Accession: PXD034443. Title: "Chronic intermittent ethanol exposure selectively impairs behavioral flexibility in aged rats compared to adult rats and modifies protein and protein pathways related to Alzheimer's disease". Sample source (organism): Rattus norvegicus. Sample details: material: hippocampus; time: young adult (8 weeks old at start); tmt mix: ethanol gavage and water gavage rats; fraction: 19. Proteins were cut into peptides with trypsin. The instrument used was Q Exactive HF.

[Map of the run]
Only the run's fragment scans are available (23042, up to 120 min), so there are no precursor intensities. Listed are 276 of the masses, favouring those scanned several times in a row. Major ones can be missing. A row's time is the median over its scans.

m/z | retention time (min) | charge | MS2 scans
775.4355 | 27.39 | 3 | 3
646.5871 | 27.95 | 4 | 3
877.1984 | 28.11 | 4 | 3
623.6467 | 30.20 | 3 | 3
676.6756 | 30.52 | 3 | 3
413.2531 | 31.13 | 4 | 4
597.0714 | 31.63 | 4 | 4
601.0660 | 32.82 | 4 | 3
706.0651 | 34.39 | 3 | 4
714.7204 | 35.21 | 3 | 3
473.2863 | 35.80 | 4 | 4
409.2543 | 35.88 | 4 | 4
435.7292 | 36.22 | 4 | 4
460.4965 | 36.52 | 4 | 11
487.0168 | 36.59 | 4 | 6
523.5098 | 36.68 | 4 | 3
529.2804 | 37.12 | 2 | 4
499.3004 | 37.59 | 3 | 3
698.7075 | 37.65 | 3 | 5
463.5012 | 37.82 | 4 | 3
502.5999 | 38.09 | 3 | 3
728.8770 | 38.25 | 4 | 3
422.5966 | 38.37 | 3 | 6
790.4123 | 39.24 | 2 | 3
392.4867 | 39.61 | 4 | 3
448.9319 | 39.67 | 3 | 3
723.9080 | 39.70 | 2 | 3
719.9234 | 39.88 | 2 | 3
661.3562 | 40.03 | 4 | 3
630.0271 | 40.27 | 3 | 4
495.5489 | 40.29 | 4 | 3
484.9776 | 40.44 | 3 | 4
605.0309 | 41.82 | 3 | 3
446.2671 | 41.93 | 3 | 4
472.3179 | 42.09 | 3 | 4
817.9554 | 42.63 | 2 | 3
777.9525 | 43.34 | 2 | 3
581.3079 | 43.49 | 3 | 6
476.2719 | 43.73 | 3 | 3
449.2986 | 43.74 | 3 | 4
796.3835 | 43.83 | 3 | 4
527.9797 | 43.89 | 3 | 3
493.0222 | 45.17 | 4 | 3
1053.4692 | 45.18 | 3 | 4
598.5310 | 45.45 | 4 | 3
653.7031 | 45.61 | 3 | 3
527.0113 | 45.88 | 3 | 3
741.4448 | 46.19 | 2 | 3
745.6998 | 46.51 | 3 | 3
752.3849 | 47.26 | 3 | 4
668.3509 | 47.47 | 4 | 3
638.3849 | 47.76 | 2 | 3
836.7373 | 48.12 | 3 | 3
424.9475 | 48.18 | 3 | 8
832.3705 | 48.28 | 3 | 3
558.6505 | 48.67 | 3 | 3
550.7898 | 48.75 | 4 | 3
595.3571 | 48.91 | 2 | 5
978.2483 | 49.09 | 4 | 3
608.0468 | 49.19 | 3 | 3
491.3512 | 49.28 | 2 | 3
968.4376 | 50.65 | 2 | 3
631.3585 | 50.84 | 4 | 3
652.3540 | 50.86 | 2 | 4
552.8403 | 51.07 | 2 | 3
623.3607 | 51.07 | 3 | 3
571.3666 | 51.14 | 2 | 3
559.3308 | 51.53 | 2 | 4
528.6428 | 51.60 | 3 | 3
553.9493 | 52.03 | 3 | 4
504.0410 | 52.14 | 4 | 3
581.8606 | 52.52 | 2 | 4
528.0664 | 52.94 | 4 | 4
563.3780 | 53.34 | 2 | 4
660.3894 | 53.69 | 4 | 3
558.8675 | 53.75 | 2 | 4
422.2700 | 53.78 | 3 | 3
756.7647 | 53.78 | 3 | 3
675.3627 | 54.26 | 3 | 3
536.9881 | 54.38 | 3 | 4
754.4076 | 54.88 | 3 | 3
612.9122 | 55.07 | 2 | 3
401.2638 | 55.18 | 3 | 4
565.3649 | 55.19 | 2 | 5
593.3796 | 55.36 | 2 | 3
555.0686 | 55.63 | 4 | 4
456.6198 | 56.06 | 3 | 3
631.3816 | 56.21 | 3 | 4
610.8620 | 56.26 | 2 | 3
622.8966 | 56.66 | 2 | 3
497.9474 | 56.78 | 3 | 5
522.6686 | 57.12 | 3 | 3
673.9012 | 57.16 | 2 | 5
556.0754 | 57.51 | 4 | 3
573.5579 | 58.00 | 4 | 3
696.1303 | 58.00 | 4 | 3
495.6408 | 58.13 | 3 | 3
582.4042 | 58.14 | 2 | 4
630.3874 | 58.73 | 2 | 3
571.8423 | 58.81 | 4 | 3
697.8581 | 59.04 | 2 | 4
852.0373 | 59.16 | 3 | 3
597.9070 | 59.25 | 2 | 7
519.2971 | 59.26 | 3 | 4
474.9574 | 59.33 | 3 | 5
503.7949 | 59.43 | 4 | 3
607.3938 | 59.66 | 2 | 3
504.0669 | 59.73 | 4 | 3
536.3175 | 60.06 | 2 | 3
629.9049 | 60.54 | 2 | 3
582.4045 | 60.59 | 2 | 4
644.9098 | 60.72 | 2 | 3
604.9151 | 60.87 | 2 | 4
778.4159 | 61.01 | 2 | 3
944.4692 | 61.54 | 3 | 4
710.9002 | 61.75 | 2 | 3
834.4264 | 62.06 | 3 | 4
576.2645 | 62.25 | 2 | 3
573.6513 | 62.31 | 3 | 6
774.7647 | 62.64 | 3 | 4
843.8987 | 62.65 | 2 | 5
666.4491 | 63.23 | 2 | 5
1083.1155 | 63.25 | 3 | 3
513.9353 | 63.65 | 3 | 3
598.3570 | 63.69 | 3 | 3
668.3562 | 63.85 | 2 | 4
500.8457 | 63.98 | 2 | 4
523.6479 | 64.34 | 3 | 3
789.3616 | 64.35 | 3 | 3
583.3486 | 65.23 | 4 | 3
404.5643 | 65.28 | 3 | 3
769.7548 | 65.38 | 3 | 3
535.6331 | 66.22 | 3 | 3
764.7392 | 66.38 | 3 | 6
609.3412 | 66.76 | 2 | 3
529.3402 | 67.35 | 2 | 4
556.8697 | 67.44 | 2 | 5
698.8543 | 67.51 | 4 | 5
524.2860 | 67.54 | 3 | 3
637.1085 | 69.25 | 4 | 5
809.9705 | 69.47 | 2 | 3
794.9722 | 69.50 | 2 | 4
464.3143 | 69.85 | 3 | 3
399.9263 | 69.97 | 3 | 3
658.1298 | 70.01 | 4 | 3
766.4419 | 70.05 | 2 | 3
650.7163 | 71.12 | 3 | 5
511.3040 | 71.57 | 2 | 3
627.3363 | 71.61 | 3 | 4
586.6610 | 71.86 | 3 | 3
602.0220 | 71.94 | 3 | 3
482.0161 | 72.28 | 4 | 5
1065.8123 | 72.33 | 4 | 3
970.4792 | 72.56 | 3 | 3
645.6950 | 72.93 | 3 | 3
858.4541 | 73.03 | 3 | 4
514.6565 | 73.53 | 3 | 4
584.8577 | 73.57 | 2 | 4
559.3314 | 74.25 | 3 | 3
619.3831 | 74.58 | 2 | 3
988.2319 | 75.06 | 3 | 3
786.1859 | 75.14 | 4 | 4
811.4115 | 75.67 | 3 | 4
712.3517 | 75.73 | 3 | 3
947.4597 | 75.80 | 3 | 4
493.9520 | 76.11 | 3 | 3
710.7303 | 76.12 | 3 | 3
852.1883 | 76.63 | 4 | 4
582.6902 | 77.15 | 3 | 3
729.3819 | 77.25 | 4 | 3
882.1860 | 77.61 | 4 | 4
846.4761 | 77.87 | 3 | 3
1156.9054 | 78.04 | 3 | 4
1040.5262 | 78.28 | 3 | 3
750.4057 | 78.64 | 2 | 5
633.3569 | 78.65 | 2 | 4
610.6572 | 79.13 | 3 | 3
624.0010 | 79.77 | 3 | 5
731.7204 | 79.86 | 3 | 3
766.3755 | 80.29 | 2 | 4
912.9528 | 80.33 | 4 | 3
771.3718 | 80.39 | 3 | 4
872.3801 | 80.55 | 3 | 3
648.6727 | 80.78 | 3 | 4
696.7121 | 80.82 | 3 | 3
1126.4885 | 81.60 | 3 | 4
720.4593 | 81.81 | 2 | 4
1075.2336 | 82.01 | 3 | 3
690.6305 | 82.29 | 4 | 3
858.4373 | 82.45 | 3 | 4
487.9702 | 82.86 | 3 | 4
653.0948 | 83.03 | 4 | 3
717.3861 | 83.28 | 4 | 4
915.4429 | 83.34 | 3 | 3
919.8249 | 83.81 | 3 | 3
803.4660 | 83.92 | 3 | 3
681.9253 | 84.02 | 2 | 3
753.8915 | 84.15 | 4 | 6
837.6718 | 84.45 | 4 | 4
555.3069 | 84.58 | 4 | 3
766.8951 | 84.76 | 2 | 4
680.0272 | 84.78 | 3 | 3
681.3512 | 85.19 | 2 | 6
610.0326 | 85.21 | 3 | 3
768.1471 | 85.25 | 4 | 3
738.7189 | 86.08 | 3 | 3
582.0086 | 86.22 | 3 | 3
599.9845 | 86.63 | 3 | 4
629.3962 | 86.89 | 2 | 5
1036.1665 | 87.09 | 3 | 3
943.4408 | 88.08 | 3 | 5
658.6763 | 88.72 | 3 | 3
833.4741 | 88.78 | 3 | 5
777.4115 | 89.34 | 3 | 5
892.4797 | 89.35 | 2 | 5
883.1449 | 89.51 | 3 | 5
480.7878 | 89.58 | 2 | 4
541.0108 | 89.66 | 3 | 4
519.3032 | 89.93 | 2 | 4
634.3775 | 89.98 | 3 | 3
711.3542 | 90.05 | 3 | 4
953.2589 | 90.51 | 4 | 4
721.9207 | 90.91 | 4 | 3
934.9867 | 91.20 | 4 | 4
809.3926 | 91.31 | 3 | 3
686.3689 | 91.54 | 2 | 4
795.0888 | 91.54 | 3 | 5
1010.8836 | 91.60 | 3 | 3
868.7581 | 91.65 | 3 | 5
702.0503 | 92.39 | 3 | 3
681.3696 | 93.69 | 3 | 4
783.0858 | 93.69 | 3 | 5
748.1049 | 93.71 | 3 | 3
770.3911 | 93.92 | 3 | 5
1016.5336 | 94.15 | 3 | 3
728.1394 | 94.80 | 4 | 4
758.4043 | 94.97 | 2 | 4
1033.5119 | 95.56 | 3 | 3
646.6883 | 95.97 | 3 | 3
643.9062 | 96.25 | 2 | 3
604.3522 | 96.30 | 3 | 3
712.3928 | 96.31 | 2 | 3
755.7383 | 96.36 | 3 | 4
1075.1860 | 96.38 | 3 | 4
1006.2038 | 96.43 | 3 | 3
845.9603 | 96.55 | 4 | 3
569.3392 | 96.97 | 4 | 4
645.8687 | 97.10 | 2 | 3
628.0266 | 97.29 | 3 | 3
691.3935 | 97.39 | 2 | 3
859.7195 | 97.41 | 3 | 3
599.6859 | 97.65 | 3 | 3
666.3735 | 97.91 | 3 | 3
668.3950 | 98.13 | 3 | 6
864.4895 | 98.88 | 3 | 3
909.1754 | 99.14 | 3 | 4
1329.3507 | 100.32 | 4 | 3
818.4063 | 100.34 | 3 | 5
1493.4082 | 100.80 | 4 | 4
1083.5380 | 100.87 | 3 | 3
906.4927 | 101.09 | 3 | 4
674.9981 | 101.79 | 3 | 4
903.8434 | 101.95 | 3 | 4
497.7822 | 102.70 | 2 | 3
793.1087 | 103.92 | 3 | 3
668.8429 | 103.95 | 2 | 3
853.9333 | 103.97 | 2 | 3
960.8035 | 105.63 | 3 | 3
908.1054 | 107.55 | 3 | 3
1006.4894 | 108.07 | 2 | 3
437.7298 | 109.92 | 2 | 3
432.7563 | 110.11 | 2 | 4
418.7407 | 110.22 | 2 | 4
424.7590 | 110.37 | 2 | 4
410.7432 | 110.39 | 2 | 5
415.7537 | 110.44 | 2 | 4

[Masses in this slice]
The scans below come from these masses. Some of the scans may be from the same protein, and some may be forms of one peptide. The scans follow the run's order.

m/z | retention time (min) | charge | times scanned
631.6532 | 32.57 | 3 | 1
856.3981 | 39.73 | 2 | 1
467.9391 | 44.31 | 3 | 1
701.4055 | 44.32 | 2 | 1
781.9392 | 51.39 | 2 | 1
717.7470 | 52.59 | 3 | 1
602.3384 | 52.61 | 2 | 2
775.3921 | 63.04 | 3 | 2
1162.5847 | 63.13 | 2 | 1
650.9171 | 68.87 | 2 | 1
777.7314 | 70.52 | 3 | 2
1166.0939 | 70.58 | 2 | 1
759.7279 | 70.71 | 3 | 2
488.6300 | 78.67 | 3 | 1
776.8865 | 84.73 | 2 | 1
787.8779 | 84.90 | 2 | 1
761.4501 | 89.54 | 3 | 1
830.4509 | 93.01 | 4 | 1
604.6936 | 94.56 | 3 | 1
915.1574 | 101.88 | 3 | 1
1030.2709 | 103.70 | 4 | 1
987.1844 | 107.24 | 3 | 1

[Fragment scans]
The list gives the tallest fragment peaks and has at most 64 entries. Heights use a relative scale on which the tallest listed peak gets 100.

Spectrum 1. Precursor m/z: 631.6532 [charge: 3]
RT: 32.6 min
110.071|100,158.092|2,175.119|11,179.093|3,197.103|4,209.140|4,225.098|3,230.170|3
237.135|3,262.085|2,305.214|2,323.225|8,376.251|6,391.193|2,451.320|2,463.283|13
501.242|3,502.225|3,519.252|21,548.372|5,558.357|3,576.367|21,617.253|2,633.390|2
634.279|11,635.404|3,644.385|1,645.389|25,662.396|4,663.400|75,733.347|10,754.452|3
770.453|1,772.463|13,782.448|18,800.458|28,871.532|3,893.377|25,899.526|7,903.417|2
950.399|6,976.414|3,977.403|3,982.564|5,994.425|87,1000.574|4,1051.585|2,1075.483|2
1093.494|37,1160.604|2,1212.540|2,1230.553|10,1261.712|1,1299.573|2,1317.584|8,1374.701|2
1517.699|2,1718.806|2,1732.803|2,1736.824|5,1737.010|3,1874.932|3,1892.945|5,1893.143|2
What it could be:
- [+304.2071]-ASISHVTC[+57.0215]VDQSER: 0.99
Source protein: C2CD2-like (C2cd2l, F7EUW3)
Explained peaks: imm H at 110.071, y1-NH3 at 158.092, y1 at 175.119, int SH-CO at 197.103, int HV-CO at 209.140, int SH at 225.098, int HV at 237.135, int TC[+57.0215] at 262.085, cleaved tag at 305.214, b1 at 376.251, y3 at 391.193, b2 at 463.283, y4-H2O at 501.242, y4-NH3 at 502.225, y4 at 519.252, a3 at 548.372, b3-H2O at 558.357, b3 at 576.367, y5-NH3 at 617.253, y5 at 634.279, a4 at 635.404, b4-H2O at 645.389, b4 at 663.400, y6 at 733.347, a5 at 772.463, b5-H2O at 782.448, b5 at 800.458, a6 at 871.532, y7 at 893.377, b6 at 899.526, y8-H2O at 976.414, y8-NH3 at 977.403, b7-H2O at 982.564, y8 at 994.425, b7 at 1000.574, y9-H2O at 1075.483, y9 at 1093.494, b8 at 1160.604, y10-H2O at 1212.540, y10 at 1230.553, y11-H2O at 1299.573, y11 at 1317.584, b10 at 1374.701, y13 at 1517.699, precursor at 1892.945

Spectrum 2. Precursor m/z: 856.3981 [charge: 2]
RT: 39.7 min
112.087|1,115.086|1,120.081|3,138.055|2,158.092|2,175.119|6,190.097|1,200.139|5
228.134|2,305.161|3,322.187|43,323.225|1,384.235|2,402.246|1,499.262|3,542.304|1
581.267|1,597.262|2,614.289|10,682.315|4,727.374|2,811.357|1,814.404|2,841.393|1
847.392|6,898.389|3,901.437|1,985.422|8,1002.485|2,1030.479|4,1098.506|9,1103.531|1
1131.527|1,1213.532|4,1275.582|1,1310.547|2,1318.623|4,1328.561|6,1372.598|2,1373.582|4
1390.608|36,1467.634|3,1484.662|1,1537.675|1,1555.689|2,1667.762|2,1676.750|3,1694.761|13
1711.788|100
What it could be:
- NLRDDISSETSGDFR: 0.99
Source protein: Annexin A3 (Anxa3, P14669)
Explained peaks: imm R-NH3 at 112.087, imm F at 120.081, y1-NH3 at 158.092, y1 at 175.119, a2 at 200.139, b2 at 228.134, y2-NH3 at 305.161, y2 at 322.187, b3 at 384.235, b4 at 499.262, y5 at 581.267, b5-NH3 at 597.262, b5 at 614.289, y6 at 682.315, b6 at 727.374, y7 at 811.357, b7 at 814.404, precursor-H2O++ at 847.392, y8 at 898.389, b8 at 901.437, y9 at 985.422, a9 at 1002.485, b9 at 1030.479, y10 at 1098.506, a10 at 1103.531, b10 at 1131.527, y11 at 1213.532, b12 at 1275.582, y12-H2O at 1310.547, y12 at 1328.561, b13-H2O at 1372.598, b13-NH3 at 1373.582, b13 at 1390.608, y13-NH3 at 1467.634, y13 at 1484.662, b14 at 1537.675, precursor at 1711.788

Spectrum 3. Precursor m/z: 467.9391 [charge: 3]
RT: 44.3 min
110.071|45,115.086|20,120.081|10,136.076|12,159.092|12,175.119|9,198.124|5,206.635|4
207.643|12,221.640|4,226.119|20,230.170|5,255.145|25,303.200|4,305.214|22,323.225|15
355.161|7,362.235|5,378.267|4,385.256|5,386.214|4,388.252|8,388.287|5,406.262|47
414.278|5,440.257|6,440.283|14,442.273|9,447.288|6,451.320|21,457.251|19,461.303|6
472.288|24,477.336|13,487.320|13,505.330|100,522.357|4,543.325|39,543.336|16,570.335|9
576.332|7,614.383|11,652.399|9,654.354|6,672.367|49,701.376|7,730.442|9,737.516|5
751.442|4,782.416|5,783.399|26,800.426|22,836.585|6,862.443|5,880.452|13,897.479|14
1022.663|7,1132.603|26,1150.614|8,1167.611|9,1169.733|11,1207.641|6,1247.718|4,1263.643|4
What it could be:
- [+304.2071]-TVPQEASLPR: 0.99
Source protein: H(+)/Cl(-) exchange transporter 7 (Clcn7, P51799)
Explained peaks: y1 at 175.119, int PQ-CO at 198.124, int PQ at 226.119, y2-NH3 at 255.145, cleaved tag at 305.214, int PQE at 355.161, a1 at 378.267, y3 at 385.256, b1 at 406.262, y4 at 472.288, a2 at 477.336, b2-H2O at 487.320, b2 at 505.330, y5 at 543.325, y6-H2O at 654.354, y6 at 672.367, b4 at 730.442, y7-H2O at 782.416, y7-NH3 at 783.399, y7 at 800.426, y8-NH3 at 880.452, y8 at 897.479

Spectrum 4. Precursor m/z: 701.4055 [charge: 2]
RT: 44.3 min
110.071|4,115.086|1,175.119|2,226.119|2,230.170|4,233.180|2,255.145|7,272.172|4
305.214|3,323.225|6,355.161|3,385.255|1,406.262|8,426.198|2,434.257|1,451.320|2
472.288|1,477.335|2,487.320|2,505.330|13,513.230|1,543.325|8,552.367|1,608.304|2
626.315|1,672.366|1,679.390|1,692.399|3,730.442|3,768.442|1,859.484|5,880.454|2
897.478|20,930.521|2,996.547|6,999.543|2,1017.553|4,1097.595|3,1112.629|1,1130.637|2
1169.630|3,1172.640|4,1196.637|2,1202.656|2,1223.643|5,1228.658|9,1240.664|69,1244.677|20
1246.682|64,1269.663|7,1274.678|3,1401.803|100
Same neutral mass as scan 3, at another charge and at about the same time. Recurring here: scan 3's b2, b4, y1, y3, y4, y5, y6 and y8.
What it could be:
- [+304.2071]-TVPQEASLPR: 0.99
Source protein: H(+)/Cl(-) exchange transporter 7 (Clcn7, P51799)
Explained peaks: y1 at 175.119, y2-NH3 at 255.145, y2 at 272.172, cleaved tag at 305.214, int PQE at 355.161, y3 at 385.255, b1 at 406.262, int PQEA at 426.198, y4 at 472.288, a2 at 477.335, b2-H2O at 487.320, b2 at 505.330, int PQEAS at 513.230, y5 at 543.325, int PQEASL at 626.315, y6 at 672.366, precursor-H2O++ at 692.399, b4 at 730.442, b5 at 859.484, y8-NH3 at 880.454, y8 at 897.478, b6 at 930.521, y9 at 996.547, b7-H2O at 999.543, b7 at 1017.553, b8-H2O at 1112.629, b8 at 1130.637, precursor at 1401.803

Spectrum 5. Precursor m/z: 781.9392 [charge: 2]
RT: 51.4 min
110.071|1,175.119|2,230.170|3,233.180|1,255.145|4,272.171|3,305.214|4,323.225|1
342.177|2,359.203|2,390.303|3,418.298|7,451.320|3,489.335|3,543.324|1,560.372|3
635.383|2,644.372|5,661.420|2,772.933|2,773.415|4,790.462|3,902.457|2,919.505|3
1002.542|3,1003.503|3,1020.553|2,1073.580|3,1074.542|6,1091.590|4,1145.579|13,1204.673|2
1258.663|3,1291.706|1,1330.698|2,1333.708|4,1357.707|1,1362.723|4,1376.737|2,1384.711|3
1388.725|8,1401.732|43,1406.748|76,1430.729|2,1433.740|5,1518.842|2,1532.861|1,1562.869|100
What it could be:
- [+304.2071]-LAATEETAISPR: 0.99
Source protein: PAXX, non-homologous end joining factor (Paxx, A0A0G2QC22)
Explained peaks: y1 at 175.119, y2-NH3 at 255.145, y2 at 272.171, cleaved tag at 305.214, y3-NH3 at 342.177, y3 at 359.203, a1 at 390.303, b1 at 418.298, b2 at 489.335, y5 at 543.324, b3 at 560.372, y6 at 644.372, b4 at 661.420, precursor-H2O++ at 772.933, y7 at 773.415, b5 at 790.462, y8 at 902.457, b6 at 919.505, b7-H2O at 1002.542, y9 at 1003.503, b7 at 1020.553, b8-H2O at 1073.580, y10 at 1074.542, b8 at 1091.590, y11 at 1145.579, b9 at 1204.673, b10 at 1291.706, precursor at 1562.869

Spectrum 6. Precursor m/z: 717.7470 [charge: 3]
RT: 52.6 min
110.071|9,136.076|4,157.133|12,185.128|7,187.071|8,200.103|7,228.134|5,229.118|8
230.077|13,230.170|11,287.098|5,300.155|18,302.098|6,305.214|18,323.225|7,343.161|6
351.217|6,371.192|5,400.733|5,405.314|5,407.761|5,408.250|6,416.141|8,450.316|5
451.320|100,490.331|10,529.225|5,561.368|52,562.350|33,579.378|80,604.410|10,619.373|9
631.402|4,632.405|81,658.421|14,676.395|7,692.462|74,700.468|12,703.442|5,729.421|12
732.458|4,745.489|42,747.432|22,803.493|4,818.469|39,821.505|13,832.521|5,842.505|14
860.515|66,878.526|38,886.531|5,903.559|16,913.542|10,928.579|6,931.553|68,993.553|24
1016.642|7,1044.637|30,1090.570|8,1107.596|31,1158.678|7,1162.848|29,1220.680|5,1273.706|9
What it could be:
- K[+304.2071]GAAIDALNDGELQK[+304.2071]: 0.95
- [+304.2071]-KGAAIDALNDGELQK[+304.2071]: 0.05
Localization is not certain.
Source protein: Hsc70-interacting protein (St13, P50503)
Explained peaks under the best match: int AI-CO at 157.133, int AI at 185.128, int DA at 187.071, int GAA at 200.103, int LN at 228.134, int ID at 229.118, int ND at 230.077, int NDG at 287.098, int AID at 300.155, int DGE at 302.098, cleaved tag at 305.214, int LND at 343.161, int ELQ at 371.192, a1 at 405.314, int NDGE at 416.141, y1 at 451.320, b2 at 490.331, b3 at 561.368, y2-NH3 at 562.350, y2 at 579.378, a4 at 604.410, b4 at 632.405, y3 at 692.462, b5 at 745.489, y4-H2O at 803.493, y4 at 821.505, a6 at 832.521, b6-H2O at 842.505, b6 at 860.515, y5 at 878.526, a7 at 903.559, b7-H2O at 913.542, b7 at 931.553, y6 at 993.553, a8 at 1016.642, b8 at 1044.637, y7-NH3 at 1090.570, y7 at 1107.596, b9 at 1158.678, y8 at 1220.680, b10 at 1273.706

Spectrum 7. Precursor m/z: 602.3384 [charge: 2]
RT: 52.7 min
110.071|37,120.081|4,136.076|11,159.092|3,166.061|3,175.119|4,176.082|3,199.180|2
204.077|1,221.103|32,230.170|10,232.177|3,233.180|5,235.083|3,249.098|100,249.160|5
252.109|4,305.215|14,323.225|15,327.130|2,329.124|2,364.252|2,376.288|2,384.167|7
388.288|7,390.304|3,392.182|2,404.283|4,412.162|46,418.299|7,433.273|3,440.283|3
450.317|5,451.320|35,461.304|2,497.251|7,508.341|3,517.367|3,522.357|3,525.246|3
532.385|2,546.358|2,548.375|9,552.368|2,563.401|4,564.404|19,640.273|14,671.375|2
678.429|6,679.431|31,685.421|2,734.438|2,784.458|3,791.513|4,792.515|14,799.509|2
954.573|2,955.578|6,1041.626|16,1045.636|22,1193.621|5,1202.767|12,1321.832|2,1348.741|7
What it could be: not identified

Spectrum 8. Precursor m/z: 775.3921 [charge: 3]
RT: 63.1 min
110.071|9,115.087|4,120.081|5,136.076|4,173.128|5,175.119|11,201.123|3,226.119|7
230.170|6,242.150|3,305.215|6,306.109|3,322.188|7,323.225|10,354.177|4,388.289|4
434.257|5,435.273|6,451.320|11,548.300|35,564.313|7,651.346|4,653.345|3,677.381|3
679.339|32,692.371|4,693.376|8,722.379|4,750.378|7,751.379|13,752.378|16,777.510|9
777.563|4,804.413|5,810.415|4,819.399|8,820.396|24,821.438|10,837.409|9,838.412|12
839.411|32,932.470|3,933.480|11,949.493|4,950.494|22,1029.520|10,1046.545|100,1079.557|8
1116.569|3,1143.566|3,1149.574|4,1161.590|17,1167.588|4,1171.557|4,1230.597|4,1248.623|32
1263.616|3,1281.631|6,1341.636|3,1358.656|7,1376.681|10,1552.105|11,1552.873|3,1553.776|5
What it could be:
- [+304.2071]-ENMASLQSNPQQQELFR: 0.99
Source protein: Very long-chain specific acyl-CoA dehydrogenase, mitochondrial (Acadvl, P45953)
Explained peaks: imm F at 120.081, y1 at 175.119, cleaved tag at 305.215, y2 at 322.188, int PQQ at 354.177, b1 at 434.257, y3 at 435.273, b2 at 548.300, y4 at 564.313, a3 at 651.346, b3 at 679.339, y5 at 692.371, a4 at 722.379, b4 at 750.378, b5-H2O at 819.399, b5 at 837.409, b6 at 950.494, b10 at 1376.681

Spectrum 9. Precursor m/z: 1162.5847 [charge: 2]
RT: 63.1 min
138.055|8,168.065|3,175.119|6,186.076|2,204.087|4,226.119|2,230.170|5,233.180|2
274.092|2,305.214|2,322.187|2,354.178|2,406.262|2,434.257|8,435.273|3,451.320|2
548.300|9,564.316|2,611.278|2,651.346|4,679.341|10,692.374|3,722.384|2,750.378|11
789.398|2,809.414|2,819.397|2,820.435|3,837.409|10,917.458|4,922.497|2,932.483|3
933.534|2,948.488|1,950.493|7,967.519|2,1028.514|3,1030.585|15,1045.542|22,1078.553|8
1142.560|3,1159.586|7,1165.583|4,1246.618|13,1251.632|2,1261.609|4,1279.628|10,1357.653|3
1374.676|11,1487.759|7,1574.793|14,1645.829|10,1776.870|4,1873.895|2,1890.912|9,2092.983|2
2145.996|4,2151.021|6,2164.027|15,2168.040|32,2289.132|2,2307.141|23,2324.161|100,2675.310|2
Same neutral mass as scan 8, at another charge and at about the same time. The peaks in common include scan 8's b4, b5, b6, y1, y2, y3, y4 and y5.
What it could be:
- [+304.2071]-ENMASLQSNPQQQELFR: 0.99
Source protein: Very long-chain specific acyl-CoA dehydrogenase, mitochondrial (Acadvl, P45953)
Explained peaks: y1 at 175.119, int PQ at 226.119, cleaved tag at 305.214, y2 at 322.187, int PQQ at 354.178, a1 at 406.262, b1 at 434.257, y3 at 435.273, b2 at 548.300, y4 at 564.316, int PQQQE at 611.278, a3 at 651.346, b3 at 679.341, y5 at 692.374, a4 at 722.384, b4 at 750.378, a5 at 809.414, b5-H2O at 819.397, y6 at 820.435, b5 at 837.409, a6 at 922.497, b6-H2O at 932.483, y7 at 948.488, b6 at 950.493, y8-NH3 at 1028.514, y8 at 1045.542, b7 at 1078.553, y9-NH3 at 1142.560, y9 at 1159.586, b8 at 1165.583, y10 at 1246.618, a9 at 1251.632, b9-H2O at 1261.609, b9 at 1279.628, y11-NH3 at 1357.653, y11 at 1374.676, y12 at 1487.759, y13 at 1574.793, y14 at 1645.829, y15 at 1776.870, y16-NH3 at 1873.895, y16 at 1890.912, precursor at 2324.161

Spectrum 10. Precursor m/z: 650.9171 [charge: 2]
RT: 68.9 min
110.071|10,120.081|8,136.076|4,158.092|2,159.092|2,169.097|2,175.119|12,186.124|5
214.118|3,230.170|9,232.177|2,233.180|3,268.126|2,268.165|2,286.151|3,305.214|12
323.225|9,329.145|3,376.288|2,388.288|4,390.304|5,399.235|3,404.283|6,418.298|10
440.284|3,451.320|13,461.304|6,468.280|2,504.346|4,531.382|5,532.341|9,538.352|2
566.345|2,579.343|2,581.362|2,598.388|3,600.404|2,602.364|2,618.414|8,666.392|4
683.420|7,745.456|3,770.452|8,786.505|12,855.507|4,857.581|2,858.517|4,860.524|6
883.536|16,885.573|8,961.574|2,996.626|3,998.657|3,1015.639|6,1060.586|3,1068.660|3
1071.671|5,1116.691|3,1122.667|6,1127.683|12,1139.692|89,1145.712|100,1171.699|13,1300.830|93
What it could be:
- [+304.2071]-ILSPAVLQR: 0.99
Source protein: Mannose-1-phosphate guanylyltransferase catalytic subunit beta (Gmppb, A6I329)
Explained peaks: y1-NH3 at 158.092, y1 at 175.119, y2-NH3 at 286.151, cleaved tag at 305.214, a1 at 390.304, y3-NH3 at 399.235, b1 at 418.298, b2 at 531.382, b3-H2O at 600.404, b3 at 618.414, y6-NH3 at 666.392, y6 at 683.420, y7 at 770.452, b5 at 786.505, a6 at 857.581, y8 at 883.536, b6 at 885.573, b7 at 998.657, precursor at 1300.830

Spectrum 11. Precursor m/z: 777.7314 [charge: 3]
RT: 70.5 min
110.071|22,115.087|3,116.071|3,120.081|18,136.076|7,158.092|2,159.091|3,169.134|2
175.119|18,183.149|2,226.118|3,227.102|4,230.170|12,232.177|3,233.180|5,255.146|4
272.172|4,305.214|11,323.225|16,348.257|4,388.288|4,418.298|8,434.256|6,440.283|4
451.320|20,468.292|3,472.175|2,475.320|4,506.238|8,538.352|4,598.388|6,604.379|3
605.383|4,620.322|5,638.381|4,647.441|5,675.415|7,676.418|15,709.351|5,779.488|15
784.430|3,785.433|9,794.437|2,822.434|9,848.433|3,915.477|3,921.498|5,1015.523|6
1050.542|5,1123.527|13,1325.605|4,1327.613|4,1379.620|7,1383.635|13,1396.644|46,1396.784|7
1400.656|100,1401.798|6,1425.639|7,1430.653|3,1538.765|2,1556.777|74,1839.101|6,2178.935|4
What it could be:
- [+304.2071]-LWAPEEDTATEGGTTPVPR: 0.90
Source protein: Capping protein regulator and myosin 1 linker 2 (Carmil2, A0A8I6AF10)
Explained peaks: y1-NH3 at 158.092, imm W at 159.091, y1 at 175.119, y2-NH3 at 255.146, y2 at 272.172, cleaved tag at 305.214, b1 at 418.298, y4 at 468.292, b2 at 604.379, b3 at 675.415, y8 at 784.430
Likely also present: [+304.2071]-EGMSIVEAMER, charge 2, m/z 778.39; its peaks: y4 at 506.238, b4 at 709.351, b5 at 822.434, b6 at 921.498, b7 at 1050.542

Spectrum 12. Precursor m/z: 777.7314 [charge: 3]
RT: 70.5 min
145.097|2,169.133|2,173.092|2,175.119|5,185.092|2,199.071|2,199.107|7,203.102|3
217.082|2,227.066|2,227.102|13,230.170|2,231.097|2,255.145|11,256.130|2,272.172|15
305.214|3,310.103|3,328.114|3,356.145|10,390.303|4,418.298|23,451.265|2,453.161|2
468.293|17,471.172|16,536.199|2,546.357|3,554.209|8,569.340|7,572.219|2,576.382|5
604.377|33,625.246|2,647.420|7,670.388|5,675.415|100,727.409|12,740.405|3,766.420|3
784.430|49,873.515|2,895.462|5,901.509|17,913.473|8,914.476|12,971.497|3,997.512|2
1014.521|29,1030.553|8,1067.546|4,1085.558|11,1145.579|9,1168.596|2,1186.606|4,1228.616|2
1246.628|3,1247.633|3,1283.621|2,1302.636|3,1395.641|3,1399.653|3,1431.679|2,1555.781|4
Same precursor as scan 11 and at about the same time. Shared peaks include that scan's b1, b2, b3, y1, y2, y4 and y8.
What it could be:
- [+304.2071]-LWAPEEDTATEGGTTPVPR: 0.99
Source protein: Capping protein regulator and myosin 1 linker 2 (Carmil2, A0A8I6AF10)
Explained peaks: int TA-CO at 145.097, int TA at 173.092, y1 at 175.119, int TT-H2O at 185.092, int DT-H2O at 199.071, int TP at 199.107, int TT at 203.102, int DT at 217.082, int PE at 227.102, int TE at 231.097, y2-NH3 at 255.145, y2 at 272.172, cleaved tag at 305.214, int PEE at 356.145, a1 at 390.303, b1 at 418.298, y4-NH3 at 451.265, y4 at 468.293, int PEED at 471.172, y5 at 569.340, int PEEDT at 572.219, a2 at 576.382, b2 at 604.377, a3 at 647.420, y6 at 670.388, b3 at 675.415, y7 at 727.409, y8-H2O at 766.420, y8 at 784.430, a5 at 873.515, y9-H2O at 895.462, b5 at 901.509, y9 at 913.473, y10 at 1014.521, b6 at 1030.553, y11-H2O at 1067.546, y11 at 1085.558, b7 at 1145.579, y12-H2O at 1168.596, y12 at 1186.606, b8-H2O at 1228.616, b8 at 1246.628, b8 M+1 at 1247.633, y13-H2O at 1283.621

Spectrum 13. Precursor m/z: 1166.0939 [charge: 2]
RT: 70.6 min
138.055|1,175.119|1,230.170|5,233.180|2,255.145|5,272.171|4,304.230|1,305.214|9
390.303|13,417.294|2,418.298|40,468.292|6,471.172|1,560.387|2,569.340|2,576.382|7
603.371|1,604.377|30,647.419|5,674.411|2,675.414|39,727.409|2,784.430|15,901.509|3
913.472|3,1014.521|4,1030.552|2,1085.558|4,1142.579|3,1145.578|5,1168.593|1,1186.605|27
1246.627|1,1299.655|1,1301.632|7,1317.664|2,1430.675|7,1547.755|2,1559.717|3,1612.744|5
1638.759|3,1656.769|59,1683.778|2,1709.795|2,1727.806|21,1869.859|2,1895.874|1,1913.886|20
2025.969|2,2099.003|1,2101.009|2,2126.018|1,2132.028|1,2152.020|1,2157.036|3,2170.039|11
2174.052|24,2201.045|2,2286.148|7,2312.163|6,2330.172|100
Same neutral mass as scan 11, in a different charge state and at about the same time. The peaks in common include scan 11's b1, b2, b3, y1, y2, y4 and y8.
What it could be:
- [+304.2071]-LWAPEEDTATEGGTTPVPR: 0.99
Source protein: Capping protein regulator and myosin 1 linker 2 (Carmil2, A0A8I6AF10)
Explained peaks: y1 at 175.119, y2-NH3 at 255.145, y2 at 272.171, cleaved tag at 305.214, a1 at 390.303, b1 at 418.298, y4 at 468.292, int PEED at 471.172, y5 at 569.340, a2 at 576.382, b2 at 604.377, a3 at 647.419, b3 at 675.414, y7 at 727.409, y8 at 784.430, b5 at 901.509, y9 at 913.472, y10 at 1014.521, b6 at 1030.552, y11 at 1085.558, b7 at 1145.578, y12-H2O at 1168.593, y12 at 1186.605, b8 at 1246.627, b9-H2O at 1299.655, y13 at 1301.632, b9 at 1317.664, y14 at 1430.675, b11 at 1547.755, y15 at 1559.717, y16-H2O at 1638.759, y16 at 1656.769, y17-H2O at 1709.795, y17 at 1727.806, y18-H2O at 1895.874, y18 at 1913.886

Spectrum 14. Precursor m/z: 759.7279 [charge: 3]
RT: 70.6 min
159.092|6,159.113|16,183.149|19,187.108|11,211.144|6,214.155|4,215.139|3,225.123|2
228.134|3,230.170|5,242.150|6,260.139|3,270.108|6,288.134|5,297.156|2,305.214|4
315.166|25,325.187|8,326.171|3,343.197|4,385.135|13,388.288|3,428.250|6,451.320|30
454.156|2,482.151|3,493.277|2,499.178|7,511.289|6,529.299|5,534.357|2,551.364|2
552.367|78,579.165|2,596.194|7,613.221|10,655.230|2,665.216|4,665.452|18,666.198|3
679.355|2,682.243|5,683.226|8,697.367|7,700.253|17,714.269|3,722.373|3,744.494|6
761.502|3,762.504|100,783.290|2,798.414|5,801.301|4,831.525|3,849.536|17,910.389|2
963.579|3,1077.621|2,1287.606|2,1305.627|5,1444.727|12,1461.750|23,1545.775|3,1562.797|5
What it could be: unidentified

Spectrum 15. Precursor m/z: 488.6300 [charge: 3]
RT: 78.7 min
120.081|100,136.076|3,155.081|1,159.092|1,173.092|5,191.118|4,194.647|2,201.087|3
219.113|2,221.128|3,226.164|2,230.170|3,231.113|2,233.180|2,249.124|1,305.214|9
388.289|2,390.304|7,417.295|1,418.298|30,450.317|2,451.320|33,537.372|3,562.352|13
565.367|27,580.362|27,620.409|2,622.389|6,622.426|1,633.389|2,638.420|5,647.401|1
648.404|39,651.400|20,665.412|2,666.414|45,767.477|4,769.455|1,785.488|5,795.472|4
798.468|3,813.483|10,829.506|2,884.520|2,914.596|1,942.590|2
What it could be:
- [+304.2071]-IFTFAEK[+304.2071]: 0.99
Source protein: Tyrosine--tRNA ligase, cytoplasmic (Yars1, Q4KM49)
Explained peaks: imm F at 120.081, int AE-CO at 173.092, int FA-CO at 191.118, int AE at 201.087, int FA at 219.113, int FT-CO at 221.128, y1++ at 226.164, int FT-H2O at 231.113, int FT at 249.124, cleaved tag at 305.214, a1 at 390.304, b1 at 418.298, y1 at 451.320, a2 at 537.372, y2-H2O at 562.352, b2 at 565.367, y2 at 580.362, y3-H2O at 633.389, a3 at 638.420, b3-H2O at 648.404, y3 at 651.400, b3 at 666.414, a4 at 785.488, b4-H2O at 795.472, y4 at 798.468, b4 at 813.483, b5 at 884.520

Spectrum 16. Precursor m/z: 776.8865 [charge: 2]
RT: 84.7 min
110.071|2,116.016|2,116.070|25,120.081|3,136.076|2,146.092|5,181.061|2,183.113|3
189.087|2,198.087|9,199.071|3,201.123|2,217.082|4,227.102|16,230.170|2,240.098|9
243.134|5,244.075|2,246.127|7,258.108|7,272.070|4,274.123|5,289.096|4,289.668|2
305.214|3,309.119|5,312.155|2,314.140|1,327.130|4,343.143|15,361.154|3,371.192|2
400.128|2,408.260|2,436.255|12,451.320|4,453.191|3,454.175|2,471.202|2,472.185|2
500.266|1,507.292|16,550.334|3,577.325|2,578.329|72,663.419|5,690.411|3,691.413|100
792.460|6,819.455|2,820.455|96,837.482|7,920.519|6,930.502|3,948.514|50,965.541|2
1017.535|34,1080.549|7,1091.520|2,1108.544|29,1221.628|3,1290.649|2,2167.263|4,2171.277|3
What it could be:
- [+304.2071]-MAALEQC[+57.0215]LSEP: 0.99
Source protein: Neurochondrin (Ncdn, O35095)
Explained peaks: y1 at 116.070, int LS-H2O at 183.113, int SE-CO at 189.087, int SE-H2O at 199.071, int LS at 201.123, int SE at 217.082, y2-H2O at 227.102, int EQ-H2O at 240.098, int LE at 243.134, int C[+57.0215]L-CO at 246.127, int EQ at 258.108, int C[+57.0215]L at 274.123, int QC[+57.0215] at 289.096, cleaved tag at 305.214, int C[+57.0215]LS-H2O at 343.143, int C[+57.0215]LS at 361.154, int LEQ at 371.192, a1 at 408.260, b1 at 436.255, b2 at 507.292, a3 at 550.334, b3 at 578.329, a4 at 663.419, b4 at 691.413, a5 at 792.460, b5 at 820.455, a6 at 920.519, b6-H2O at 930.502, b6 at 948.514, a7 at 1080.549, b7-NH3 at 1091.520, b7 at 1108.544, b8 at 1221.628, b9-H2O at 1290.649

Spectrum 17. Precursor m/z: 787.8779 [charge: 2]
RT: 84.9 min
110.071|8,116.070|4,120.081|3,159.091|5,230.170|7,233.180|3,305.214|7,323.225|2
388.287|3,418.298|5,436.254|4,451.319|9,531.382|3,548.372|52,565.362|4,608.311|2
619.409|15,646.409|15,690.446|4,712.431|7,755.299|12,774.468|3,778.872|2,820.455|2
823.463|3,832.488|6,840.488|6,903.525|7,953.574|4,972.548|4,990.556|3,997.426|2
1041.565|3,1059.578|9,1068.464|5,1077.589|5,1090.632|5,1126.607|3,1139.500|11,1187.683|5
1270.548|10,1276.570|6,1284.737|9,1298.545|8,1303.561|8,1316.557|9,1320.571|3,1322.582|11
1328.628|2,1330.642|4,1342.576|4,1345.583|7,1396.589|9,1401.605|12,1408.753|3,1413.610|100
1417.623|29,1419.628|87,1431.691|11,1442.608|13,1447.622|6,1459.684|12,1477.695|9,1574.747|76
What it could be:
- [+304.2071]-MAALEQC[+57.0215]LSEP plus a sodium ion in place of a proton (+21.982 Da), site not determined: 0.40
Source protein: Neurochondrin (Ncdn, O35095), if the peptide is right
Explained peaks: y1 at 116.070, cleaved tag at 305.214, b1 at 436.254, y6 at 755.299, precursor-H2O++ at 778.872, b5 at 820.455, y8 at 997.426, y9 at 1068.464, y10 at 1139.500, a10 at 1431.691, b10 at 1459.684, precursor at 1574.747

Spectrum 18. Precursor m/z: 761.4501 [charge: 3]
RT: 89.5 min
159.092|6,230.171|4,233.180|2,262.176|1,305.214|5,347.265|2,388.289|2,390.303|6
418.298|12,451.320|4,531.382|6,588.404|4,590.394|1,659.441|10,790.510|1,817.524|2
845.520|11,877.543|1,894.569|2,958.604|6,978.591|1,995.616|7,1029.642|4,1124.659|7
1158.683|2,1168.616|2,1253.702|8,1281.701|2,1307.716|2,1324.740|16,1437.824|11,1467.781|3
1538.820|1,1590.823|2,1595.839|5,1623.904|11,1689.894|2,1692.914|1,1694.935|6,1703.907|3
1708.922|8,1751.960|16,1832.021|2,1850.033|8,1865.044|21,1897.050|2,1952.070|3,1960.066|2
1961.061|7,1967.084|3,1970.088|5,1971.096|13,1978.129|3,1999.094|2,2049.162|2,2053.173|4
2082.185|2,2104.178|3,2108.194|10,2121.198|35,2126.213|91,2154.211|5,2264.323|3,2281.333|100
What it could be:
- [+304.2071]-ILGAWLAEETSSLRK[+304.2071]: 0.99
Source protein: Neurochondrin (Ncdn, O35095)
Explained peaks: imm W at 159.092, cleaved tag at 305.214, a1 at 390.303, b1 at 418.298, y1 at 451.320, b2 at 531.382, b3 at 588.404, y2-NH3 at 590.394, b4 at 659.441, y4-NH3 at 790.510, a5 at 817.524, b5 at 845.520, y5-NH3 at 877.543, y5 at 894.569, b6 at 958.604, y6-NH3 at 978.591, y6 at 995.616, b7 at 1029.642, y7 at 1124.659, b8 at 1158.683, y8 at 1253.702, y9-NH3 at 1307.716, y9 at 1324.740, y10 at 1437.824, y11 at 1623.904, y12 at 1694.935, y13 at 1751.960, b14 at 1832.021, y14 at 1865.044

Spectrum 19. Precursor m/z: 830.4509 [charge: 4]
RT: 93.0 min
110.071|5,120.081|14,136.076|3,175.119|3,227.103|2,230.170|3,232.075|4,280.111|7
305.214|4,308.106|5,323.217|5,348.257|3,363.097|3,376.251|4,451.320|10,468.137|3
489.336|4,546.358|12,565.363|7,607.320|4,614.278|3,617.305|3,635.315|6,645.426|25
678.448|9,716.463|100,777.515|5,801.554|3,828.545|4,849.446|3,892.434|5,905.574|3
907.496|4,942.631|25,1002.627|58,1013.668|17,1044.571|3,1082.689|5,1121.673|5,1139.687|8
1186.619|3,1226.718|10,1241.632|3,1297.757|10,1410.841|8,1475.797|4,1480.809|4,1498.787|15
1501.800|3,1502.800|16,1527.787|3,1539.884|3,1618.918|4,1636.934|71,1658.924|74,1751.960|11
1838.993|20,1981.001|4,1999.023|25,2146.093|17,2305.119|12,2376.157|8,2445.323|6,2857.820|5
What it could be:
- [+304.2071]-ALGVALLAC[+57.0215]FC[+57.0215]SDPELASHPQVLNK[+304.2071]: 0.99
Source protein: Neurochondrin (Ncdn, O35095)
Explained peaks: imm H at 110.071, imm F at 120.081, int PE at 227.103, int AC[+57.0215] at 232.075, int C[+57.0215]F-CO at 280.111, cleaved tag at 305.214, int C[+57.0215]F at 308.106, a1 at 348.257, int C[+57.0215]SD at 363.097, b1 at 376.251, y1 at 451.320, int C[+57.0215]FC[+57.0215] at 468.137, b2 at 489.336, b3 at 546.358, y2 at 565.363, int PELASH at 635.315, b4 at 645.426, y3 at 678.448, b5 at 716.463, y4 at 777.515, y5 at 905.574, b7 at 942.631, y6 at 1002.627, b8 at 1013.668, y7 at 1139.687, y8 at 1226.718, y9 at 1297.757, y10 at 1410.841, b11 at 1480.809, y11 at 1539.884, y12-H2O at 1618.918, y12 at 1636.934, y13 at 1751.960, y14 at 1838.993, y15-H2O at 1981.001, y15 at 1999.023, y16 at 2146.093

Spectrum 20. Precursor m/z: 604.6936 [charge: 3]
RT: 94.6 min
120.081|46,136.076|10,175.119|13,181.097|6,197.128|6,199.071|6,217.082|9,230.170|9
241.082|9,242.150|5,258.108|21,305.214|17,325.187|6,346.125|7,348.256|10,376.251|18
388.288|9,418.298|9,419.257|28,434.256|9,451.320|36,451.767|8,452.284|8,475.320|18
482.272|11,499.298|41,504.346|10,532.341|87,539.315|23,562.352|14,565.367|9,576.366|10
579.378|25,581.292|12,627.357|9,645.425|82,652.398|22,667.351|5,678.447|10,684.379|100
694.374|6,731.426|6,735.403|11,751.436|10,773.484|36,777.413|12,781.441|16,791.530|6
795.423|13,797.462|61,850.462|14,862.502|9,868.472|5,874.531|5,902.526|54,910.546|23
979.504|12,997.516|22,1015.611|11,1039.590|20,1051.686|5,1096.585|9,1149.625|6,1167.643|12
What it could be:
- [+304.2071]-NILQELLGQPVQR: 0.99
Source protein: Eukaryotic translation initiation factor 4E nuclear import factor 1 (Eif4enif1, A0A8I6A9M0)
Explained peaks: y1 at 175.119, int PV at 197.128, int LQ at 242.150, int QE at 258.108, cleaved tag at 305.214, int QPV at 325.187, b1 at 419.257, y4-NH3 at 482.272, y4 at 499.298, a2 at 504.346, b2 at 532.341, y5 at 627.357, b3 at 645.425, y6-NH3 at 667.351, y6 at 684.379, b4 at 773.484, y7 at 797.462, a5 at 874.531, b5 at 902.526, y8 at 910.546, b6 at 1015.611, y9 at 1039.590, y10 at 1167.643

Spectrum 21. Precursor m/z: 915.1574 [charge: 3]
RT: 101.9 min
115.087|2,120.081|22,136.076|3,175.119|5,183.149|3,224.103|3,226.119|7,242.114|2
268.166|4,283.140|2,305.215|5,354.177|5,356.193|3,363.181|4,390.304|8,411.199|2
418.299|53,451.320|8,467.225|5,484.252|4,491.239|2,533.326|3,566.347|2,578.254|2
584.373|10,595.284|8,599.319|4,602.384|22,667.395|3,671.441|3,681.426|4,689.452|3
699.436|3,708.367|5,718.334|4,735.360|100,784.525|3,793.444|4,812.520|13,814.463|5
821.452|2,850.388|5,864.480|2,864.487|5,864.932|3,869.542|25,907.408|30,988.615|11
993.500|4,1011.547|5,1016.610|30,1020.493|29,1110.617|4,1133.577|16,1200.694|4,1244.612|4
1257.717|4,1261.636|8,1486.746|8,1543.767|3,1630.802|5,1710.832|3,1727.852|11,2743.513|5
What it could be:
- [+304.2071]-IPSPIGFPSGPQQLLGDPFQGMR: 0.99
Source protein: Eukaryotic translation initiation factor 4E nuclear import factor 1 (Eif4enif1, A0A8I6A9M0)
Explained peaks: imm F at 120.081, y1 at 175.119, int PSG-H2O at 224.103, int PQ at 226.119, int PSG at 242.114, int PIG at 268.166, int GPQ at 283.140, cleaved tag at 305.215, int PQQ at 354.177, y3 at 363.181, a1 at 390.304, int GPQQ at 411.199, b1 at 418.299, int PSGPQ at 467.225, y4 at 491.239, b3-H2O at 584.373, int PSGPQQ at 595.284, int PSPIGF at 599.319, b3 at 602.384, a4 at 671.441, b4-H2O at 681.426, b4 at 699.436, y6-NH3 at 718.334, y6 at 735.360, a5 at 784.525, b5 at 812.520, y7 at 850.388, b6 at 869.542, y8 at 907.408, a7 at 988.615, b7 at 1016.610, y9 at 1020.493, y10 at 1133.577, b9 at 1200.694, y11-NH3 at 1244.612, b10 at 1257.717, y11 at 1261.636, y13 at 1486.746, y14 at 1543.767, y15 at 1630.802, y16-NH3 at 1710.832, y16 at 1727.852

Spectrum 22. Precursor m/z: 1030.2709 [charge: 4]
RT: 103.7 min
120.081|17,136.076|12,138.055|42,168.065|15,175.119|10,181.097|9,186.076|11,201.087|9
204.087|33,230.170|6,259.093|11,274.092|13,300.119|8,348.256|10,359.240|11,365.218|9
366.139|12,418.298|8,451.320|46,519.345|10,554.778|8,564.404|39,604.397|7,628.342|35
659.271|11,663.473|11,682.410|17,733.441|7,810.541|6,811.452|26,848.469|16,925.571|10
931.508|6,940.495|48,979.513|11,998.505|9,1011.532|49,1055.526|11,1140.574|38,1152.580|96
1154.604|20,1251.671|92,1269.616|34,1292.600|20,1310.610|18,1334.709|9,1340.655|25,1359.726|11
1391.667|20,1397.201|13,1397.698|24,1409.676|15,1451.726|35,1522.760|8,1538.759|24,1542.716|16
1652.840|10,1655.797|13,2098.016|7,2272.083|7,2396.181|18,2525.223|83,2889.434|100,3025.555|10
What it could be:
- [+304.2071]-TLYEEAEEASDISQQVANLAISPTTPGPAW[+15.9949]PGDALR: 0.50
- [+304.2071]-TLYEEAEEASDISQQVANLAISPTTPGP[+15.9949]AWPGDALR: 0.20
Localization is not certain.
Source protein: Neurochondrin (Ncdn, O35095), if the peptide is right
Explained peaks under the best match: imm Y at 136.076, y1 at 175.119, int EA at 201.087, int EE at 259.093, y3 at 359.240, b2 at 519.345, y6 at 628.342, b3 at 682.410, b4 at 811.452, b5 at 940.495, y9 at 998.505, b6 at 1011.532, y10 at 1055.526, b7 at 1140.574, y11 at 1152.580, b8 at 1269.616, b9 at 1340.655, b10-H2O at 1409.676, y14 at 1451.726, y15 at 1538.759, b11 at 1542.716, b12 at 1655.797, b16 at 2098.016, b19 at 2396.181

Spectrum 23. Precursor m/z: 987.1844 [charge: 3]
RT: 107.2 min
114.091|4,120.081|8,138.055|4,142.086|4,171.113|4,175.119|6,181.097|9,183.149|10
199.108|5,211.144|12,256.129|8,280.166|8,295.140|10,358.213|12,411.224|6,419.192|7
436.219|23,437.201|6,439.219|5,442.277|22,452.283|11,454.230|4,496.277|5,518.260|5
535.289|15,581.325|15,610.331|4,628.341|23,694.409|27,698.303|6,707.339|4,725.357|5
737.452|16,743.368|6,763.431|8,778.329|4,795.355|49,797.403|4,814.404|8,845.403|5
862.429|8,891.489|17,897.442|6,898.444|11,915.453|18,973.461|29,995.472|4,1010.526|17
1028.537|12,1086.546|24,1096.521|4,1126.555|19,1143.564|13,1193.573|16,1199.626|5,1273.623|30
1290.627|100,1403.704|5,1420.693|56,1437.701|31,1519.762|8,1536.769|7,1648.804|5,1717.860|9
What it could be:
- [+304.2071]-FELC[+47.9847]QLLPLFLPPTTVPPEC[+57.0215]HR: 0.90
Source protein: Neurochondrin (Ncdn, O35095)
Explained peaks: imm F at 120.081, int PT-CO at 171.113, y1 at 175.119, int PT-H2O at 181.097, int LP-CO at 183.149, int PT at 199.108, int LP at 211.144, int PLF at 358.213, b1 at 452.283, int PPTTV at 496.277, b2 at 581.325, b3 at 694.409, y5 at 698.303, y6-NH3 at 778.329, y6 at 795.355, b4 at 845.403, b5 at 973.461, y8 at 995.472, b6 at 1086.546, y9 at 1096.521, y10 at 1193.573, b7 at 1199.626, y11 at 1290.627, y12 at 1403.704

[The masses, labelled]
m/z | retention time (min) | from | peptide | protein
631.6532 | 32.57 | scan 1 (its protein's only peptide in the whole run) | [+304.2071]-ASISHVTC[+57.0215]VDQSER | C2cd2l (rests on one peptide)
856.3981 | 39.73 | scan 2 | NLRDDISSETSGDFR | Anxa3
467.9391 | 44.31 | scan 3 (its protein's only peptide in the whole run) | [+304.2071]-TVPQEASLPR | Clcn7 (rests on one peptide)
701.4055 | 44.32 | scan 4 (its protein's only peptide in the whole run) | [+304.2071]-TVPQEASLPR | Clcn7 (rests on one peptide)
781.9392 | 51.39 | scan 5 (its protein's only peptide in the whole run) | [+304.2071]-LAATEETAISPR | Paxx (rests on one peptide)
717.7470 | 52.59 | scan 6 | K[+304.2071]GAAIDALNDGELQK[+304.2071] (site uncertain) | St13
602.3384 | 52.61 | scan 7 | no label | -
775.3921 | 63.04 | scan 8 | [+304.2071]-ENMASLQSNPQQQELFR | Acadvl
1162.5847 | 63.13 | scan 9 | [+304.2071]-ENMASLQSNPQQQELFR | Acadvl
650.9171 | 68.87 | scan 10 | [+304.2071]-ILSPAVLQR | Gmppb
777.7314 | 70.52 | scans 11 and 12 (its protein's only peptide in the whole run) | [+304.2071]-LWAPEEDTATEGGTTPVPR | Carmil2 (rests on one peptide)
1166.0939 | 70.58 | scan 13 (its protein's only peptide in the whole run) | [+304.2071]-LWAPEEDTATEGGTTPVPR | Carmil2 (rests on one peptide)
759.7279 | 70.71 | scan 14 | no label | -
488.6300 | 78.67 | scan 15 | [+304.2071]-IFTFAEK[+304.2071] | Yars1
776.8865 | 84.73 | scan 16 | [+304.2071]-MAALEQC[+57.0215]LSEP | Ncdn
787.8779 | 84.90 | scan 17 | [+304.2071]-MAALEQC[+57.0215]LSEP + a sodium ion in place of a proton (+21.982 Da) (site open) (only a guess) | Ncdn, if the peptide is right
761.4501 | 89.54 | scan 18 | [+304.2071]-ILGAWLAEETSSLRK[+304.2071] | Ncdn
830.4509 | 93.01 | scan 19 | [+304.2071]-ALGVALLAC[+57.0215]FC[+57.0215]SDPELASHPQVLNK[+304.2071] | Ncdn
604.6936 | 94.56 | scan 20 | [+304.2071]-NILQELLGQPVQR | Eif4enif1
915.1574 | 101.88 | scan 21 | [+304.2071]-IPSPIGFPSGPQQLLGDPFQGMR | Eif4enif1
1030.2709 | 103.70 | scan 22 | [+304.2071]-TLYEEAEEASDISQQVANLAISPTTPGPAW[+15.9949]PGDALR (uncertain) | Ncdn, if the peptide is right
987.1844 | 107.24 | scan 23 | [+304.2071]-FELC[+47.9847]QLLPLFLPPTTVPPEC[+57.0215]HR | Ncdn

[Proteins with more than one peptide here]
- Scans 16, 18, 19 and 23: 4 peptides of Neurochondrin (Ncdn, O35095). These scans cover residues 105-129, 238-259, 398-412 and 719-729 of its 729 residues. Scans 17 and 22 may belong here too.
- Scans 20 and 21: 2 peptides of Eukaryotic translation initiation factor 4E nuclear import factor 1 (Eif4enif1, A0A8I6A9M0). These scans cover residues 544-556 and 604-626 of its 1004 residues.